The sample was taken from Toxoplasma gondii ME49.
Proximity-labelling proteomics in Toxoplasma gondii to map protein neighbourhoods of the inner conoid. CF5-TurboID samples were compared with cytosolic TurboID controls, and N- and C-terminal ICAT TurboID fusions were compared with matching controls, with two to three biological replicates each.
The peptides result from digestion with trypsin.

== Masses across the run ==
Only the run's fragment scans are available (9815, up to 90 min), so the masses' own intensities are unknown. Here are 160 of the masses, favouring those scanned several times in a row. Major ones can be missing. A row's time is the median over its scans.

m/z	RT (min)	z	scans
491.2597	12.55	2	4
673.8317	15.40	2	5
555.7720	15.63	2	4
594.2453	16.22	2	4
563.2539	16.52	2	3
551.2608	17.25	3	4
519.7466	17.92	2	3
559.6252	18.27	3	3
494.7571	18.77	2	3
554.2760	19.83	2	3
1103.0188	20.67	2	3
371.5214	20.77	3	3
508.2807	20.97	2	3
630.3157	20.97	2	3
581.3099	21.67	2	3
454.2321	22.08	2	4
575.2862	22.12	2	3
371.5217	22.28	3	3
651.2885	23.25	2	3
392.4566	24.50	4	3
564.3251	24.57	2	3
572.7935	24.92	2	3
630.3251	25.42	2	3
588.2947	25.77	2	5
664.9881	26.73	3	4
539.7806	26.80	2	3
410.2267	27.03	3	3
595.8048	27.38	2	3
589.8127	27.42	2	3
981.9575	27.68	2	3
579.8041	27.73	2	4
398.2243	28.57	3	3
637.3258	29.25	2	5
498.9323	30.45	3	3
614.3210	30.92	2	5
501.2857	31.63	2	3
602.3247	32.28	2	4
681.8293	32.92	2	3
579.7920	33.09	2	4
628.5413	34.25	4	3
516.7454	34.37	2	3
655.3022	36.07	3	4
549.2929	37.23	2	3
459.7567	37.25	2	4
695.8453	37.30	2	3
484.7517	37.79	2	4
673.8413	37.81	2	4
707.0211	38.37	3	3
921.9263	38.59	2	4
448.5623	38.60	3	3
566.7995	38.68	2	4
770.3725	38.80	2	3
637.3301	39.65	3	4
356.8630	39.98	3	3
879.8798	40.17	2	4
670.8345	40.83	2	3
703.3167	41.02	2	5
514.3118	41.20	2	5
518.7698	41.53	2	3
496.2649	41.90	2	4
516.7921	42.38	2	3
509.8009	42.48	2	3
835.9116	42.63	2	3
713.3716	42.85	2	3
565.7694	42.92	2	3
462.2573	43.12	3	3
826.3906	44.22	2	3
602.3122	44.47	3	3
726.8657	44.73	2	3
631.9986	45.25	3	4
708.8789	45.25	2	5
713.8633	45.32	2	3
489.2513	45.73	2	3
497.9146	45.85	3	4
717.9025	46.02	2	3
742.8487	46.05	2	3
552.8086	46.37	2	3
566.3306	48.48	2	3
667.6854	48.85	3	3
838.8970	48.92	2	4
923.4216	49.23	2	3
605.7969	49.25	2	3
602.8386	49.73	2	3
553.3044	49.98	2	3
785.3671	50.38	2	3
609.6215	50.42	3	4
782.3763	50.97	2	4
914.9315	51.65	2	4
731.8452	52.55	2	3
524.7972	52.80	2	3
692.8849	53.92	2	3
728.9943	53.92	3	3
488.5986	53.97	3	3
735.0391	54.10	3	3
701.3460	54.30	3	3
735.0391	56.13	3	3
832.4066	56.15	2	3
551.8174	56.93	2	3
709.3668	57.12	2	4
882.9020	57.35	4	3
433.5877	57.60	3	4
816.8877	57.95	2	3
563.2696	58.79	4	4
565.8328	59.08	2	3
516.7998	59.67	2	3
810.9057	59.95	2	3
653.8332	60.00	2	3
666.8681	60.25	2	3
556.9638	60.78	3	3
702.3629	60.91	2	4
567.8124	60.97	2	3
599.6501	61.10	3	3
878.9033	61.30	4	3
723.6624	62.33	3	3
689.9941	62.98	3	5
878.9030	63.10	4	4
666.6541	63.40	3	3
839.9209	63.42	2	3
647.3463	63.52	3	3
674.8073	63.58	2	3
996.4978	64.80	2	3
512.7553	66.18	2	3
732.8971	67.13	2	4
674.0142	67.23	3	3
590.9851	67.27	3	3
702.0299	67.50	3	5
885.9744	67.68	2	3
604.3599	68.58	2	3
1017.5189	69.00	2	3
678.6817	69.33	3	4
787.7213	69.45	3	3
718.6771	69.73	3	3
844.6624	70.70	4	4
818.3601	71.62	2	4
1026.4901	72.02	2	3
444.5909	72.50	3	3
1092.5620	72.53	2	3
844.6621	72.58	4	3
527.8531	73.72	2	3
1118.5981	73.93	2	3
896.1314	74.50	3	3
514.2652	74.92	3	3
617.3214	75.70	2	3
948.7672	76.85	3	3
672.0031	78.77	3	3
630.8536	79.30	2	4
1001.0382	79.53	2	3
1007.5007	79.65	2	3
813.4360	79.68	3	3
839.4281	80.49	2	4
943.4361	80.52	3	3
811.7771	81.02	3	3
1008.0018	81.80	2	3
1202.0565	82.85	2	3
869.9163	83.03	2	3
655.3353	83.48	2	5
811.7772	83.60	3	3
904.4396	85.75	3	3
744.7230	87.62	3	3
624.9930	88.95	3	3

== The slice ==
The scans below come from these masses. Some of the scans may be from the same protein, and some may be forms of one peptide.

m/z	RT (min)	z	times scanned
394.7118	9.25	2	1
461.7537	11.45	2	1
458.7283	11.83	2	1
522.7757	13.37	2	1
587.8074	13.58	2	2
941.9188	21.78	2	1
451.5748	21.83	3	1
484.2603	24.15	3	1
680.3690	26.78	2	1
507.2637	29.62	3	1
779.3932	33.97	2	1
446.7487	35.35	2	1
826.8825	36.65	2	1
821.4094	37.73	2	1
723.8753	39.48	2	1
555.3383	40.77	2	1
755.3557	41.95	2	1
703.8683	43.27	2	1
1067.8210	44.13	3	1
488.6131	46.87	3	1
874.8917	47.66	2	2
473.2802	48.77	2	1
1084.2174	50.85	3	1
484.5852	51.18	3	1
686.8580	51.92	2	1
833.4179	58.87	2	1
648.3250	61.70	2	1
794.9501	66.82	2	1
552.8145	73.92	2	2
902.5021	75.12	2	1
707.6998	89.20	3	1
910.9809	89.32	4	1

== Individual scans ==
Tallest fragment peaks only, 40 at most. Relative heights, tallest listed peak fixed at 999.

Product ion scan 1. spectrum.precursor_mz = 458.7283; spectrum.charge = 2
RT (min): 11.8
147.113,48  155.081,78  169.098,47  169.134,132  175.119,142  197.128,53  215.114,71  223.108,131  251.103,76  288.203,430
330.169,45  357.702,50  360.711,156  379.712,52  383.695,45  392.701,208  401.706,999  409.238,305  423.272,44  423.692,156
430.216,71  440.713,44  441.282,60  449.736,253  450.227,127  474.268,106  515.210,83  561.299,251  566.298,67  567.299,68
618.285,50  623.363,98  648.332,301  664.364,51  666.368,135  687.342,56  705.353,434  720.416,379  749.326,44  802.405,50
Suggested sequence: GGPGSSADLR - 99%
Annotated peaks: 401.706 = y8^2+ | 705.353 = y7 | 288.203 = y2 | 648.332 = y6 | 561.299 = y5 | 392.701 = y8-H2O^2+ | 175.119 = y1 | 474.268 = y4 | 515.210 = internal PGSSAD | 155.081 = internal GP | 430.216 = y9^2+ | 687.342 = y7-H2O | 802.405 = y8

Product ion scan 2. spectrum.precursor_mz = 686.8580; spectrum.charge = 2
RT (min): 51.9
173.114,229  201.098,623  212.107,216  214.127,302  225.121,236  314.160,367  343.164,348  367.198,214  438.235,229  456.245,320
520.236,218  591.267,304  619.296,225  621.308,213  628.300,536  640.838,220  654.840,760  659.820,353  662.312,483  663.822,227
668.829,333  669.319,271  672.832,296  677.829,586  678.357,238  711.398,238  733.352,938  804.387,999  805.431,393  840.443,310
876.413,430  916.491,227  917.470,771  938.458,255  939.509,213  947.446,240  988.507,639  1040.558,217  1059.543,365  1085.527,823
Suggested sequence: EALAALAAAASEER - 99%
Annotated peaks: 804.387 = y8 | 733.352 = y7 | 917.470 = y9 | 988.507 = y10 | 662.312 = y6 | 1059.543 = y11 | 456.245 = b5 | 711.398 = b8 | 438.235 = b5-H2O | 520.236 = y4 | 367.198 = b4-H2O

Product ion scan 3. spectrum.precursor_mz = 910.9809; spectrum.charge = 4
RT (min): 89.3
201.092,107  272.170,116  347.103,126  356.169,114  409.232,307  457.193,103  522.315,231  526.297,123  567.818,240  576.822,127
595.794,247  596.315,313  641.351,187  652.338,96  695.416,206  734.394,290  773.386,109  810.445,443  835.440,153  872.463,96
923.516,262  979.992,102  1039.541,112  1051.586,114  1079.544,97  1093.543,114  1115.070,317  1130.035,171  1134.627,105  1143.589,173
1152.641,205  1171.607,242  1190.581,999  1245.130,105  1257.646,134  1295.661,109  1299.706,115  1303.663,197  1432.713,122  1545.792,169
Suggested sequence: TRQPLVDLQTFLAEQQQVLELPEETPDLPHR - 99%
Annotated peaks: 1190.581 = y10 | 810.445 = b7 | 1115.070 = y19^2+ | 409.232 = y3 | 734.394 = y6 | 923.516 = b8 | 595.794 = y10^2+ | 1171.607 = y20^2+ | 567.818 = b10-H2O^2+ | 522.315 = y4 | 695.416 = b6 | 1152.641 = b10 | 1303.663 = y11 | 641.351 = b11-H2O^2+ | 1545.792 = y13 | 835.440 = y7 | 576.822 = b10^2+ | 526.297 = b9^2+ | 1432.713 = y12 | 1299.706 = b11 | 1051.586 = b9 | 1093.543 = y9 | 1039.541 = b18-H2O^2+ | 773.386 = y13^2+ | 1295.661 = y22^2+ | 1134.627 = b10-H2O | 1245.130 = y21^2+ | 457.193 = internal PEET | 1079.544 = y18^2+ | 652.338 = y11^2+

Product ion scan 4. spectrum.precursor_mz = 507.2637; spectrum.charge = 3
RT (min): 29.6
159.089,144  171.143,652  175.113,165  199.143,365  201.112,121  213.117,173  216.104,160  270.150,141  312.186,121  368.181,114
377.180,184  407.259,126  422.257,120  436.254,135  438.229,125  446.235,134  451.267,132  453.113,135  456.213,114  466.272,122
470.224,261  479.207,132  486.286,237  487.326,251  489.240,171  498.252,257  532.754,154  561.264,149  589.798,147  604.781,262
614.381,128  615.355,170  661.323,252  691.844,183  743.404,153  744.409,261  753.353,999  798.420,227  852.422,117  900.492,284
Suggested sequence: VVLSGPDVPGEGEHK - 90%
Annotated peaks: 753.353 = y7 | 199.143 = b2 | 604.781 = y12^2+ | 661.323 = y13^2+ | 377.180 = y7^2+ | 532.754 = y10^2+ | 561.264 = y11^2+ | 852.422 = y8

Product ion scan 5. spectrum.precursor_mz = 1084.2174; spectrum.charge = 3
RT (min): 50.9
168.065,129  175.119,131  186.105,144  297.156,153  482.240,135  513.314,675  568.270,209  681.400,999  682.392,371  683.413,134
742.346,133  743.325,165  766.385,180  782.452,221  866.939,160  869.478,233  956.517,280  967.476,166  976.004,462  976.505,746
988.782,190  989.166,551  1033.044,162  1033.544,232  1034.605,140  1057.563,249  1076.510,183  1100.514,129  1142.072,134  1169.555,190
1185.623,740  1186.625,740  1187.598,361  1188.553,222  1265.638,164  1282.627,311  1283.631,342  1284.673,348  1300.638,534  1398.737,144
Suggested sequence: TVGDNVSSPTSAALPAQGAGANVGATSSTPAPGIAR - 90%
Annotated peaks: 681.400 = y7 | 976.505 = y22^2+ isotope | 1185.623 = y13 | 1186.625 = y13 isotope | 513.314 = y5 | 1300.638 = b14 | 976.004 = y22^2+ | 1283.631 = b14-H2O isotope | 1282.627 = b14-H2O | 956.517 = y10 | 1057.563 = y11 | 869.478 = y9 | 782.452 = y8 | 568.270 = b6-H2O | 743.325 = b8-NH3 | 297.156 = internal PAQ | 1398.737 = y15 | 482.240 = internal PAQGAG | 175.119 = y1

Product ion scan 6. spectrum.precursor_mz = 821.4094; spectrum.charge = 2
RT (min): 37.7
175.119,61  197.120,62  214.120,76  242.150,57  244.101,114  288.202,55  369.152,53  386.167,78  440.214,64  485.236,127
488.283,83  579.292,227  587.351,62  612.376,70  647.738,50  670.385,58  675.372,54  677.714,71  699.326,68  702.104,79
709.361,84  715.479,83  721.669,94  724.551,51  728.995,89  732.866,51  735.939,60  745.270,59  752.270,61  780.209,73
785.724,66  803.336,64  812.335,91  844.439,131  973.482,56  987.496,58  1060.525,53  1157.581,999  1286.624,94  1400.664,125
Suggested sequence: AAVNEPSEEQVAELR - 99%
Annotated peaks: 1157.581 = y10 | 579.292 = y10^2+ | 485.236 = b5 | 1400.664 = y12 | 1286.624 = y11 | 488.283 = y4 | 214.120 = internal VN | 440.214 = internal VNEP | 587.351 = y5 | 175.119 = y1 | 242.150 = b3 | 288.202 = y2 | 1060.525 = y9

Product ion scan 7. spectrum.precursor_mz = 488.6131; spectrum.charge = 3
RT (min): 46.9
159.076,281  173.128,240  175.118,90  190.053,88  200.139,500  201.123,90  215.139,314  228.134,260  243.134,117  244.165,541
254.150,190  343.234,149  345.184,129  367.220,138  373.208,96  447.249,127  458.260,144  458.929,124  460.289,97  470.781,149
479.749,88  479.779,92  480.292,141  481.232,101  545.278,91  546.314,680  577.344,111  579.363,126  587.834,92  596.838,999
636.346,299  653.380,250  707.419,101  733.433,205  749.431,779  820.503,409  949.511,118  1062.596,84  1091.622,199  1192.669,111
Suggested sequence: no confident match

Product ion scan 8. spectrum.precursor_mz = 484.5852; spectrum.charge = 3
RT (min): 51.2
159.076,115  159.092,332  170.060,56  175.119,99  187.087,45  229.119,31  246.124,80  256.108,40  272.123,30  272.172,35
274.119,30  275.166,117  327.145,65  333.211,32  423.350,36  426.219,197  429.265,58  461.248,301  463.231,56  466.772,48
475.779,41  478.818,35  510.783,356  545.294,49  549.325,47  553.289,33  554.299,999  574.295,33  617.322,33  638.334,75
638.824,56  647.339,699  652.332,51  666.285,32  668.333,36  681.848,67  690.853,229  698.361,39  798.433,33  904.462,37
Suggested sequence: ASWSVGSLDAFRR - 99%
Annotated peaks: 554.299 = y10^2+ | 647.339 = y11^2+ | 510.783 = y9^2+ | 159.092 = immonium W | 461.248 = y8^2+ | 690.853 = y12^2+ | 275.166 = y4^2+ | 159.076 = b2 | 175.119 = y1 | 246.124 = internal SW-CO | 638.334 = y11-H2O^2+ | 681.848 = y12-H2O^2+ | 327.145 = b3-H2O | 638.824 = y11-NH3^2+ | 545.294 = y10-H2O^2+ | 549.325 = y4 | 256.108 = internal SW-H2O | 904.462 = y8-NH3 | 229.119 = internal LD | 274.119 = internal SW

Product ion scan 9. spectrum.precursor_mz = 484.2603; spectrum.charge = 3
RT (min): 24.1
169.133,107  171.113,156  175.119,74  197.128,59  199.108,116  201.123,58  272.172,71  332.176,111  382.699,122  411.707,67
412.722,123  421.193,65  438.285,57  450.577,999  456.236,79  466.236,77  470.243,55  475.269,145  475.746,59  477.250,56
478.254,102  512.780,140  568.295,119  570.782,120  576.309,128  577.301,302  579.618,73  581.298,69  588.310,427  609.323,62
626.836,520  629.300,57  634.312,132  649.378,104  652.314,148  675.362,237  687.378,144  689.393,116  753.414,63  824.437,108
Suggested sequence: TPVESLHVSQTPR - 99%
Annotated peaks: 450.577 = y12^3+ | 626.836 = y11^2+ | 588.310 = y5 | 577.301 = y10^2+ | 675.362 = y12^2+ | 171.113 = a2 | 687.378 = y6 | 512.780 = y9^2+ | 412.722 = y7^2+ | 382.699 = b7^2+ | 568.295 = y10-H2O^2+ | 199.108 = b2 | 824.437 = y7 | 169.133 = internal PV-CO | 478.254 = p-H2O^3+ | 175.119 = y1 | 272.172 = y2 | 581.298 = b11-H2O^2+ | 609.323 = b6-H2O | 197.128 = internal PV | 475.746 = b9^2+ | 201.123 = internal SL

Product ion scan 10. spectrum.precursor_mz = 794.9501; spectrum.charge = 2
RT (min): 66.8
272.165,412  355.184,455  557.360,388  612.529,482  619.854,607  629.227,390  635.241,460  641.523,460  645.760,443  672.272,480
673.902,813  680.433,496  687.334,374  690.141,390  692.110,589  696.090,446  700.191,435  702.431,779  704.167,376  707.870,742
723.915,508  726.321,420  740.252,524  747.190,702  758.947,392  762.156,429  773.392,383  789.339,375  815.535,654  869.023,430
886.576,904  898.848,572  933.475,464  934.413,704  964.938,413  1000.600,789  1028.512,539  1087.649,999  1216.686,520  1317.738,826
Suggested sequence: VATTESNALTLLSLR - 90%
Annotated peaks: 1087.649 = y10 | 886.576 = y8 | 1317.738 = y12 | 1000.600 = y9 | 815.535 = y7 | 1216.686 = y11 | 272.165 = b3

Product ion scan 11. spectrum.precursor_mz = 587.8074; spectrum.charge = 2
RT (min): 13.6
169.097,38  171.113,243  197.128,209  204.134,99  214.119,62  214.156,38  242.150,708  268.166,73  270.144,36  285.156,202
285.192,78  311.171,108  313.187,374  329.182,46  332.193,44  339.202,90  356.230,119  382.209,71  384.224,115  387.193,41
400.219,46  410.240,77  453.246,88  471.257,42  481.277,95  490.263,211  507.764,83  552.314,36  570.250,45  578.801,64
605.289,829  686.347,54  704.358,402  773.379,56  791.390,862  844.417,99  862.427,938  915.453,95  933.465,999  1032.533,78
Suggested sequence: QLAAWDELTK - 75%
Annotated peaks: 933.465 = y8 | 862.427 = y7 | 791.390 = y6 | 242.150 = b2 | 313.187 = b3 | 356.230 = a4 | 384.224 = b4 | 844.417 = y7-H2O | 915.453 = y8-H2O | 285.192 = a3 | 578.801 = p-H2O^2+ | 773.379 = y6-H2O | 387.193 = y6-H2O^2+ | 214.156 = a2

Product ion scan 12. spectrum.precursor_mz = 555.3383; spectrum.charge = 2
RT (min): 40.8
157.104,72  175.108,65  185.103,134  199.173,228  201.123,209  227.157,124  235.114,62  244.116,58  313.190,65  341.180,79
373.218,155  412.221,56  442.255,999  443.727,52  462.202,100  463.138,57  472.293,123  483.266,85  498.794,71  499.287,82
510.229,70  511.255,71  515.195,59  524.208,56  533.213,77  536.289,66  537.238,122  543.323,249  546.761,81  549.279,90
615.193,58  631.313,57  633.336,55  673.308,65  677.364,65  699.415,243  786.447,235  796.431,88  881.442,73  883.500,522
Suggested sequence: LLPSGVAVPTR - 99%
Annotated peaks: 442.255 = y9^2+ | 883.500 = y9 | 543.323 = y5 | 699.415 = y7 | 786.447 = y8 | 373.218 = y3 | 472.293 = y4 | 341.180 = internal PSGV | 498.794 = y10^2+ | 313.190 = y6-NH3^2+ | 412.221 = internal PSGVA

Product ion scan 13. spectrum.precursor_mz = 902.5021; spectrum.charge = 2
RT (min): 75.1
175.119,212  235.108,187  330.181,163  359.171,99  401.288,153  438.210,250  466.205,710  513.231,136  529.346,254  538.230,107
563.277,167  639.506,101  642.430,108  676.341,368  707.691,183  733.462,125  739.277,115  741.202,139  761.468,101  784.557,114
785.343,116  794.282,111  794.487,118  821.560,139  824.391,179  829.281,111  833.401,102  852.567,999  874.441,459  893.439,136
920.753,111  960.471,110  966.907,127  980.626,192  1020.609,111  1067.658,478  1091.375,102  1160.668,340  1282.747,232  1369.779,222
Suggested sequence: LSFSSSQSQPLLQILR - 99%
Annotated peaks: 852.567 = y7 | 1067.658 = y9 | 529.346 = y4 | 1282.747 = y11 | 1369.779 = y12 | 175.119 = y1 | 980.626 = y8 | 330.181 = b3-H2O | 401.288 = y3 | 642.430 = y5

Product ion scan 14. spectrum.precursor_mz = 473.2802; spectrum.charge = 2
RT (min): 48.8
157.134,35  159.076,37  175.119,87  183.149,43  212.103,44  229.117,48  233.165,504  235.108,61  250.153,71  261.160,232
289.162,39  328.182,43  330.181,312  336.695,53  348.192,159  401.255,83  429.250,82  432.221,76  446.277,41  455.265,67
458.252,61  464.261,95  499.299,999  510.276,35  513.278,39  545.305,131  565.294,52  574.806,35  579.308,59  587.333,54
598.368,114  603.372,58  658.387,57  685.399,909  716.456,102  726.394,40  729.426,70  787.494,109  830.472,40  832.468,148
Suggested sequence: LFSVPLGGR - 99%
Annotated peaks: 499.299 = y5 | 685.399 = y7 | 233.165 = a2 | 330.181 = b3-H2O | 261.160 = b2 | 348.192 = b3 | 832.468 = y8 | 598.368 = y6 | 175.119 = y1 | 429.250 = b4-H2O | 250.153 = y5^2+ | 235.108 = internal FS | 289.162 = y3

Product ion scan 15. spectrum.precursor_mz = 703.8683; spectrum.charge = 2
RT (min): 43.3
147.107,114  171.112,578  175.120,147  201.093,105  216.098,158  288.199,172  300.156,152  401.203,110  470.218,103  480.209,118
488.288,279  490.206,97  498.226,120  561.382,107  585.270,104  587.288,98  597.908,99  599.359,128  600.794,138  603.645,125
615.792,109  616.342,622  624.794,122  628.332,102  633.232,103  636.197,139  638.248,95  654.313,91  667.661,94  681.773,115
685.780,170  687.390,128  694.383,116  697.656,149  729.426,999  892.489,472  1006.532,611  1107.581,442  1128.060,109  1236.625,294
Suggested sequence: VAETNYIQAELR - 99%
Annotated peaks: 729.426 = y6 | 616.342 = y5 | 1006.532 = y8 | 171.112 = b2 | 892.489 = y7 | 1107.581 = y9 | 1236.625 = y10 | 488.288 = y4 | 216.098 = internal TN | 300.156 = b3 | 175.120 = y1 | 401.203 = b4

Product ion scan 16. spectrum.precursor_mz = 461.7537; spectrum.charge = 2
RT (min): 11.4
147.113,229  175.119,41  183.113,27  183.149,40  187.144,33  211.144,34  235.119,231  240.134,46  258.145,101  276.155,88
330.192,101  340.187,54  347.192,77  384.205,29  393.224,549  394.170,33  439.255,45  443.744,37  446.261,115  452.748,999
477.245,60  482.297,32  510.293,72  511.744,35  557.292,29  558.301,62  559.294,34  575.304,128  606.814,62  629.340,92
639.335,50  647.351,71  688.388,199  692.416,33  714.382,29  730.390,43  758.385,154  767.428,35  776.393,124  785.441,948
Suggested sequence: HPLEVAEK - 99%
Annotated peaks: 452.748 = p-H2O^2+ | 785.441 = y7 | 393.224 = y7^2+ | 235.119 = b2 | 147.113 = y1 | 688.388 = y6 | 758.385 = b7-H2O | 575.304 = y5 | 776.393 = b7 | 446.261 = y4 | 330.192 = b3-H2O | 258.145 = y2-H2O | 629.340 = b6-H2O | 276.155 = y2 | 347.192 = y3 | 510.293 = internal PLEVA | 647.351 = b6 | 558.301 = b5-H2O | 477.245 = b4 | 340.187 = internal PLE | 639.335 = internal PLEVAE | 439.255 = internal PLEV | 183.149 = internal PL-CO | 767.428 = y7-H2O | 211.144 = internal PL | 557.292 = y5-H2O

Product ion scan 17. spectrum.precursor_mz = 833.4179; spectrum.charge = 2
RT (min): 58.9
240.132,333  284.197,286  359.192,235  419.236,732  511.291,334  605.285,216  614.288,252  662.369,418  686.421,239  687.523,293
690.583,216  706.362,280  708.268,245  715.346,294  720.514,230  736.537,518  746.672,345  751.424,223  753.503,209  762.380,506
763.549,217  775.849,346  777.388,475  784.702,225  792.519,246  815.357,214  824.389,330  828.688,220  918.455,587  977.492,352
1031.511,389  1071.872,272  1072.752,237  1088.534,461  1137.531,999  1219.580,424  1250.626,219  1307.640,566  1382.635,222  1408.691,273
Suggested sequence: GTVTGLC[+57.0215]SIDGSVPFR - 99%
Annotated peaks: 1137.531 = y10 | 419.236 = y3 | 1307.640 = y12 | 777.388 = y7 | 662.369 = y6 | 977.492 = y9 | 511.291 = b6-H2O | 240.132 = b3-H2O | 1408.691 = y13 | 359.192 = b4 | 1250.626 = y11

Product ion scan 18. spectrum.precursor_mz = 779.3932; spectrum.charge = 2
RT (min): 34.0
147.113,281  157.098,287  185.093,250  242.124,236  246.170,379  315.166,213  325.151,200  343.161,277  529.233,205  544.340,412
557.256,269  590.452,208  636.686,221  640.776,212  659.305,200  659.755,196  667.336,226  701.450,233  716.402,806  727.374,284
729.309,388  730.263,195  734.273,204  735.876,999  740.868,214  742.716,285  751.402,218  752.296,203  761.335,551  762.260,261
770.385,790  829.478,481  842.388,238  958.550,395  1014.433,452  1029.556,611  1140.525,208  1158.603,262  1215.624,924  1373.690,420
Suggested sequence: SPGTGEAEIGDVQAVK - 99%
Annotated peaks: 735.876 = y15^2+ | 1215.624 = y12 | 716.402 = y7 | 770.385 = p-H2O^2+ | 1029.556 = y10 | 829.478 = y8 | 1014.433 = b11 | 1373.690 = y14 | 544.340 = y5 | 729.309 = b8 | 157.098 = a2 | 147.113 = y1 | 343.161 = b4 | 1158.603 = y11 | 185.093 = b2 | 842.388 = b9 | 315.166 = a4 | 325.151 = b4-H2O

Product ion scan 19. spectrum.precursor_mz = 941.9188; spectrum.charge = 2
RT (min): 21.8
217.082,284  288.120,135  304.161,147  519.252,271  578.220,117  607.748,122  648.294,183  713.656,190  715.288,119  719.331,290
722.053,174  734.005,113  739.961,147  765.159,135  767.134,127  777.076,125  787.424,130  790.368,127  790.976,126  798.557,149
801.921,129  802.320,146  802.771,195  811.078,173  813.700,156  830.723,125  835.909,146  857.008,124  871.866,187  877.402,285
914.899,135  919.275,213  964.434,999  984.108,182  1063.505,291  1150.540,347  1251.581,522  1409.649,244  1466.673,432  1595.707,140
Suggested sequence: TDAEGGTTSVSSAAEQSER - 99%
Annotated peaks: 964.434 = y9 | 1251.581 = y12 | 1466.673 = y15 | 1150.540 = y11 | 1063.505 = y10 | 719.331 = y6 | 877.402 = y8 | 217.082 = b2 | 519.252 = y4 | 1409.649 = y14 | 648.294 = y5 | 304.161 = y2 | 802.320 = b9-H2O | 1595.707 = y16 | 288.120 = b3 | 790.368 = y7 | 715.288 = b8-H2O

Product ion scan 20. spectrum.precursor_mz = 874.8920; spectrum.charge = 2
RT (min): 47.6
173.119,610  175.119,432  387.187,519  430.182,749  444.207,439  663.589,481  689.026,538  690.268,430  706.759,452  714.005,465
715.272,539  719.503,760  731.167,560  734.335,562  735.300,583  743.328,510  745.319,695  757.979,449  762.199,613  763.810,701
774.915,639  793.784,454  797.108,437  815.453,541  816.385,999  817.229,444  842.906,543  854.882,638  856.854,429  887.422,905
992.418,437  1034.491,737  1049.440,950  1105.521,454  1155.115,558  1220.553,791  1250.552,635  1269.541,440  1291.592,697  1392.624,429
Suggested sequence: DVDGAADAFAATEGAPDR - 90%
Annotated peaks: 816.385 = y8 | 887.422 = y9 | 1220.553 = y12 | 1034.491 = y10 | 1291.592 = y13 | 1105.521 = y11 | 175.119 = y1

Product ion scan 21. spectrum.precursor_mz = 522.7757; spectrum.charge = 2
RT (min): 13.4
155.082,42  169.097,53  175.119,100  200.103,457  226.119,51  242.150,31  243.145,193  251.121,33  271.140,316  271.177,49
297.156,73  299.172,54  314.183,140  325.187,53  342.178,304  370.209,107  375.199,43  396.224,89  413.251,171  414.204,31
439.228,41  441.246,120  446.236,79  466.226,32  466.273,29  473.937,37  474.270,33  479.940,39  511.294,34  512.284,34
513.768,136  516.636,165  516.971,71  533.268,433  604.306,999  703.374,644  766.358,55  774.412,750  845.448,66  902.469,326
Suggested sequence: AAGAAVASAAER - 99%
Annotated peaks: 604.306 = y6 | 774.412 = y8 | 703.374 = y7 | 200.103 = b3 | 533.268 = y5 | 902.469 = y10 | 271.140 = b4 | 342.178 = b5 | 243.145 = a4 | 413.251 = a6 | 314.183 = a5 | 513.768 = p-H2O^2+ | 441.246 = b6 | 175.119 = y1 | 446.236 = y4 | 845.448 = y9 | 299.172 = internal GAAV | 375.199 = y3 | 512.284 = b7 | 242.150 = internal AAV

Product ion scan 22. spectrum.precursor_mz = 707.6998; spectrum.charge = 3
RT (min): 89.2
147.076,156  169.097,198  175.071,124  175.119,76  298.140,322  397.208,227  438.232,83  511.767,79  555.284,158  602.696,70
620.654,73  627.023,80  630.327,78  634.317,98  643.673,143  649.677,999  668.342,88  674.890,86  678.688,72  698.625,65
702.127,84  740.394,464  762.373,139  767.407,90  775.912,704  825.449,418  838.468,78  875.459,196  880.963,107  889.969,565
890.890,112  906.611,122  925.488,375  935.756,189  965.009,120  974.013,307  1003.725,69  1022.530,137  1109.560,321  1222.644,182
Suggested sequence: SSPAEVAGSILSFLQDSEKR - 99%
Annotated peaks: 649.677 = y18^3+ | 775.912 = y14^2+ | 889.969 = y16^2+ | 740.394 = y13^2+ | 825.449 = y15^2+ | 925.488 = y17^2+ | 298.140 = internal PAE | 1109.560 = y9 | 974.013 = y18^2+ | 397.208 = internal PAEV | 169.097 = internal PA | 875.459 = y7 | 1222.644 = y10 | 555.284 = y9^2+ | 147.076 = a2 | 762.373 = y6 | 1022.530 = y8 | 175.071 = b2 | 965.009 = y18-H2O^2+ | 880.963 = y16-H2O^2+ | 634.317 = y5 | 767.407 = y14-NH3^2+ | 438.232 = y7^2+ | 511.767 = y8^2+ | 175.119 = y1 | 678.688 = y19^3+

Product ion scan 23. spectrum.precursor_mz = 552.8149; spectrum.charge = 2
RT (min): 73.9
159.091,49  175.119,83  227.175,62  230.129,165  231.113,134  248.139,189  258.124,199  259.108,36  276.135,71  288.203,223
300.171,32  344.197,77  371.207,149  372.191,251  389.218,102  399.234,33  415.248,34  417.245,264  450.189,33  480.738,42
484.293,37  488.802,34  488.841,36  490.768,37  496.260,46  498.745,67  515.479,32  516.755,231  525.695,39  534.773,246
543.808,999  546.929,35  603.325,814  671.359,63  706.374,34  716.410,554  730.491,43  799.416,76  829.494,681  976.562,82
Suggested sequence: QFLLWELR - 99%
Annotated peaks: 543.808 = p-H2O^2+ | 603.325 = y4 | 829.494 = y6 | 716.410 = y5 | 417.245 = y3 | 372.191 = b3-NH3 | 288.203 = y2 | 258.124 = b2-H2O | 248.139 = a2 | 371.207 = b3-H2O | 389.218 = b3 | 175.119 = y1 | 976.562 = y7 | 799.416 = b6-H2O | 276.135 = b2 | 671.359 = b5-NH3 | 227.175 = internal LL | 159.091 = immonium W | 484.293 = b4-H2O | 259.108 = b2-NH3 | 415.248 = y6^2+ | 399.234 = y3-H2O | 300.171 = internal LW

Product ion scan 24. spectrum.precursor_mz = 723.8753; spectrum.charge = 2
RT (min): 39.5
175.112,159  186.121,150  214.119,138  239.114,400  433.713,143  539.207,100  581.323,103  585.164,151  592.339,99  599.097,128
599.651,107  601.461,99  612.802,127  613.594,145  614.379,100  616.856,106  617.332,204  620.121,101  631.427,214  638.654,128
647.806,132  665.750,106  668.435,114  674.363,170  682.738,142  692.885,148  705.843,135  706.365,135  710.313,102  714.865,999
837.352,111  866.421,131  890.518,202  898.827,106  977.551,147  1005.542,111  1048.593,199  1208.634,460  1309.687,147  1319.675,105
Suggested sequence: HTC[+57.0215]ASPVLFSSLK - 99%
Annotated peaks: 714.865 = p-H2O^2+ | 1208.634 = y11 | 239.114 = b2 | 890.518 = y8 | 1048.593 = y10 | 1309.687 = y12 | 977.551 = y9 | 433.713 = b8^2+ | 866.421 = b8 | 581.323 = y5 | 539.207 = b5-H2O

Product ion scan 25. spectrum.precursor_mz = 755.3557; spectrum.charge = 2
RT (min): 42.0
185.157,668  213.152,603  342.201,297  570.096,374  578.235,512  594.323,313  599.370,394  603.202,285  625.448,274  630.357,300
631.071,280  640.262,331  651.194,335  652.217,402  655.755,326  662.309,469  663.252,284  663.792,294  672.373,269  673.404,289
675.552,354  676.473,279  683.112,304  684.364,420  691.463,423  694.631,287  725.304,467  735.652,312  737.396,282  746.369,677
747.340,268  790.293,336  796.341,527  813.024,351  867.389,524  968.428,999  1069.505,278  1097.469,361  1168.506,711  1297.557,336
Suggested sequence: VLEAETAAFADGC[+57.0215]R - 99%
Annotated peaks: 968.428 = y9 | 1168.506 = y11 | 796.341 = y7 | 578.235 = y5 | 725.304 = y6 | 1097.469 = y10 | 1297.557 = y12 | 342.201 = b3

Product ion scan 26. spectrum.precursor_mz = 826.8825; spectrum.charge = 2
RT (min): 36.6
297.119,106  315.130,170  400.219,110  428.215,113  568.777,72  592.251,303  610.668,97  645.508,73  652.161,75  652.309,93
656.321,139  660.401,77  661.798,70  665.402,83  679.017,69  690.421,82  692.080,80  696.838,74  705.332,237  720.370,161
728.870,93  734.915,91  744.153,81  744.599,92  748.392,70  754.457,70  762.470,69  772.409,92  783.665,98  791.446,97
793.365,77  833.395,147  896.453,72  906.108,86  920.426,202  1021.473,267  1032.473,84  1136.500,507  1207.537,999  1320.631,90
Suggested sequence: GSTSLADTSQLGMNDR - 99%
Annotated peaks: 1207.537 = y11 | 1136.500 = y10 | 592.251 = y5 | 1021.473 = y9 | 705.332 = y6 | 920.426 = y8 | 315.130 = b4-H2O | 833.395 = y7 | 428.215 = b5-H2O | 1320.631 = y12

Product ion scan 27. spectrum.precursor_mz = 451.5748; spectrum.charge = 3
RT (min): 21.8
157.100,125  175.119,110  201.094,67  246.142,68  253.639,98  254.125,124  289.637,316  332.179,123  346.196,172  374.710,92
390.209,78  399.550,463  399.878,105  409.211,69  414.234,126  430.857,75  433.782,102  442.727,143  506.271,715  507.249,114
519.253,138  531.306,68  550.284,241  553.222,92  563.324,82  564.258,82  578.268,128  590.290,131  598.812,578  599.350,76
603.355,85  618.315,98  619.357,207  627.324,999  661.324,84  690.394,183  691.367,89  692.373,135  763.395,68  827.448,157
Suggested sequence: VGPGSQHALPYAR - 99%
Annotated peaks: 627.324 = y12^2+ | 506.271 = y4 | 598.812 = y11^2+ | 550.284 = y10^2+ | 619.357 = y5 | 690.394 = y6 | 827.448 = y7 | 578.268 = internal PGSQHA | 414.234 = y7^2+ | 157.100 = b2 | 175.119 = y1 | 618.315 = y12-H2O^2+ | 253.639 = y4^2+

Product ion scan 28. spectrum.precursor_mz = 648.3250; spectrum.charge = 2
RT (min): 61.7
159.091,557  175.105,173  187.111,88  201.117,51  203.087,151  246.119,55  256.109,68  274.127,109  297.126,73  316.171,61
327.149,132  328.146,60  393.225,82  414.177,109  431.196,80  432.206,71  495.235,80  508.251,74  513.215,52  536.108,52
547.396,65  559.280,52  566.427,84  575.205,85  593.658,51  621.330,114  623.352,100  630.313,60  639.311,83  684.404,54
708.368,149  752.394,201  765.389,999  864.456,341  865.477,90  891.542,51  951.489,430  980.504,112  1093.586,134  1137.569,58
Suggested sequence: ASWSVGSLDAFR - 99%
Annotated peaks: 765.389 = y7 | 159.091 = immonium W | 951.489 = y9 | 864.456 = y8 | 708.368 = y6 | 327.149 = b3-H2O | 621.330 = y5 | 414.177 = b4-H2O | 639.311 = p-H2O^2+ | 393.225 = y3 | 508.251 = y4 | 1137.569 = y10

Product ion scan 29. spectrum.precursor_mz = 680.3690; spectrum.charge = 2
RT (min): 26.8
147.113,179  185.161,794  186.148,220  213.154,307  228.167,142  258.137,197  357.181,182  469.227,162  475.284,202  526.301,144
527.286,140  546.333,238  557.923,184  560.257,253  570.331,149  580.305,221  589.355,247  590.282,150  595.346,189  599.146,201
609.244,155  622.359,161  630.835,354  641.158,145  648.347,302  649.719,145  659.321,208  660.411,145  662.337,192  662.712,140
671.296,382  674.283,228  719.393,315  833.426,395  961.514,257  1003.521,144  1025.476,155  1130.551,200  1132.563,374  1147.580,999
Suggested sequence: VKEAVASAEAWAK - 90%
Annotated peaks: 833.426 = y8 | 1132.563 = y11 | 630.835 = y12^2+ | 147.113 = y1 | 1003.521 = y10

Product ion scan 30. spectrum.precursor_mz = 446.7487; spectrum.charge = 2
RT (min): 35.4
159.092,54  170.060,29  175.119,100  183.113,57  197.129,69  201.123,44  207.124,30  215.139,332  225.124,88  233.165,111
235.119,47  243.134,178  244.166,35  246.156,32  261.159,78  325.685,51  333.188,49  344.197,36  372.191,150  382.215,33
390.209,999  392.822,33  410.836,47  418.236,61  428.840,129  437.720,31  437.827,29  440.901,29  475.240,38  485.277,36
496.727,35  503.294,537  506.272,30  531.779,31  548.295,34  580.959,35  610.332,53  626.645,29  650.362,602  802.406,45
Suggested sequence: ELFLGSAR - 99%
Annotated peaks: 650.362 = y6 | 215.139 = a2 | 243.134 = b2 | 372.191 = b3-H2O | 233.165 = internal LF-CO | 175.119 = y1 | 225.124 = b2-H2O | 261.159 = internal LF | 325.685 = y6^2+ | 333.188 = y3 | 485.277 = b4-H2O | 246.156 = y2

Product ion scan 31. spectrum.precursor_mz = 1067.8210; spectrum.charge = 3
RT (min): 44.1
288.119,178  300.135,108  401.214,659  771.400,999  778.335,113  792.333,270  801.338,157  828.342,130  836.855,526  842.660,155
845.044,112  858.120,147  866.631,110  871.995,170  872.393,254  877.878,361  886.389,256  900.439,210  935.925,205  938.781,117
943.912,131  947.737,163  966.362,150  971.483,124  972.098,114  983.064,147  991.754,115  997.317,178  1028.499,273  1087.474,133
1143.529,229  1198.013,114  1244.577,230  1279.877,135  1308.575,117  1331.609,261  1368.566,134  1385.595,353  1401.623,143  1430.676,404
Suggested sequence: QGENRGEEDQEISEAVVSTDGAEPSSVPER - 90%
Annotated peaks: 771.400 = y7 | 401.214 = y3 | 836.855 = b15^2+ | 1430.676 = y14 | 877.878 = b16-NH3^2+ | 1385.595 = b12 | 1028.499 = y10 | 792.333 = b14-H2O^2+ | 1331.609 = y13 | 886.389 = b16^2+ | 1244.577 = y12 | 1143.529 = y11 | 900.439 = y8 | 935.925 = b17^2+ | 288.119 = internal SEA | 801.338 = b14^2+ | 1368.566 = b12-NH3 | 1087.474 = b20^2+ | 828.342 = b15-NH3^2+ | 971.483 = y9

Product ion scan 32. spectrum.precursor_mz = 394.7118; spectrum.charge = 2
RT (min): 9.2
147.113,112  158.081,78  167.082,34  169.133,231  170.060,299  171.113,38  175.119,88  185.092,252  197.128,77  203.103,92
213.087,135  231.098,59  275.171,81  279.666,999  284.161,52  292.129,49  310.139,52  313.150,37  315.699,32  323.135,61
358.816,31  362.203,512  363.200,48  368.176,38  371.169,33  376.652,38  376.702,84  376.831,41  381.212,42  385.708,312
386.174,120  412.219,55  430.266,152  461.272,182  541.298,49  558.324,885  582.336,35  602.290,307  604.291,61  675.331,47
Suggested sequence: ETPVSGAK - 99%
Annotated peaks: 279.666 = y6^2+ | 558.324 = y6 | 362.203 = y4 | 385.708 = p-H2O^2+ | 169.133 = internal PV-CO | 461.272 = y5 | 213.087 = b2-H2O | 147.113 = y1 | 203.103 = a2 | 275.171 = y3 | 197.128 = internal PV | 231.098 = b2 | 412.219 = internal PVSGA | 284.161 = internal PVS | 310.139 = b3-H2O | 541.298 = y6-NH3

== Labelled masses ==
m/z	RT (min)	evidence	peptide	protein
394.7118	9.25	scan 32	ETPVSGAK	PLU-1 family protein (S8F7G4)
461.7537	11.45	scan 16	HPLEVAEK	PLU-1 family protein (S8F7G4)
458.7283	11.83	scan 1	GGPGSSADLR	PLU-1 family protein (S8F7G4)
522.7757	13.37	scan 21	AAGAAVASAAER	PLU-1 family protein (S8F7G4)
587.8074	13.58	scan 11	QLAAWDELTK (uncertain)	PLU-1 family protein (S8F7G4), if the peptide is right
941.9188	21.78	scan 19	TDAEGGTTSVSSAAEQSER	PLU-1 family protein (S8F7G4)
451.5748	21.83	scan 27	VGPGSQHALPYAR	PLU-1 family protein (S8F7G4)
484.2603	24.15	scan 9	TPVESLHVSQTPR	XRN 5'-3' exonuclease N-terminus protein (A0A125YXQ5)
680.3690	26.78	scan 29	VKEAVASAEAWAK	PLU-1 family protein (S8F7G4)
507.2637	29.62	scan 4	VVLSGPDVPGEGEHK	XRN 5'-3' exonuclease N-terminus protein (A0A125YXQ5)
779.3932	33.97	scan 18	SPGTGEAEIGDVQAVK	PLU-1 family protein (S8F7G4)
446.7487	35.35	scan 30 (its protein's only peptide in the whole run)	ELFLGSAR	Immune mapped protein 2 N-terminal domain-containing protein (A0A125YPT5) (rests on one peptide)
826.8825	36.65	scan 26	GSTSLADTSQLGMNDR	PLU-1 family protein (S8F7G4)
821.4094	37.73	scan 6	AAVNEPSEEQVAELR	PLU-1 family protein (S8F7G4)
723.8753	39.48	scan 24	HTC[+57.0215]ASPVLFSSLK	PLU-1 family protein (S8F7G4)
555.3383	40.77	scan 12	LLPSGVAVPTR	PLU-1 family protein (S8F7G4)
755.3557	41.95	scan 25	VLEAETAAFADGC[+57.0215]R	PLU-1 family protein (S8F7G4)
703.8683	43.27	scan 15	VAETNYIQAELR	PLU-1 family protein (S8F7G4)
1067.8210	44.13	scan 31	QGENRGEEDQEISEAVVSTDGAEPSSVPER	PLU-1 family protein (S8F7G4)
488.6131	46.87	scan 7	unlabelled	-
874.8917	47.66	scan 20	DVDGAADAFAATEGAPDR	PLU-1 family protein (S8F7G4)
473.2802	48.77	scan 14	LFSVPLGGR	PLU-1 family protein (S8F7G4)
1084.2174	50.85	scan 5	TVGDNVSSPTSAALPAQGAGANVGATSSTPAPGIAR	PLU-1 family protein (S8F7G4)
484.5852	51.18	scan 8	ASWSVGSLDAFRR	PLU-1 family protein (S8F7G4)
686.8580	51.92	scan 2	EALAALAAAASEER	PLU-1 family protein (S8F7G4)
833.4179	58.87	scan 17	GTVTGLC[+57.0215]SIDGSVPFR	XRN 5'-3' exonuclease N-terminus protein (A0A125YXQ5)
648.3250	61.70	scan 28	ASWSVGSLDAFR	PLU-1 family protein (S8F7G4)
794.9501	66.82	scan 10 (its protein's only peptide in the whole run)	VATTESNALTLLSLR	Uncharacterized protein (S8EN26) (rests on one peptide)
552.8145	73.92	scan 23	QFLLWELR	PLU-1 family protein (S8F7G4)
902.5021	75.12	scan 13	LSFSSSQSQPLLQILR	XRN 5'-3' exonuclease N-terminus protein (A0A125YXQ5)
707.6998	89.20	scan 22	SSPAEVAGSILSFLQDSEKR	PLU-1 family protein (S8F7G4)
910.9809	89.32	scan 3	TRQPLVDLQTFLAEQQQVLELPEETPDLPHR	PLU-1 family protein (S8F7G4)

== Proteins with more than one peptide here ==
- Scans 1, 2, 3, 5, 6, 8, 12, 14, 15, 16, 18, 19, 20, 21, 22, 23, 24, 25, 26, 27, 28, 29, 31 and 32: 24 peptides of PLU-1 family protein (TGME49_253750, S8F7G4). These scans cover residues 475-499, 505-518, 549-562, 922-930, 1465-1489, 1556-1571, 1712-1729, 2076-2088, 2130-2160, 2163-2175, 2294-2309, 2633-2651, 2734-2745, 2762-2769, 2982-3017, 3136-3155, 3253-3260, 3331-3360, 3410-3417, 3859-3871 and 3889-3899 of its 8088 residues. Scan 11 may belong here too.
- Scans 4, 9, 13 and 17: 4 peptides of XRN 5'-3' exonuclease N-terminus protein (TGME49_242830, A0A125YXQ5). These scans cover residues 184-198, 1495-1510, 1689-1704 and 1854-1866 of its 2042 residues.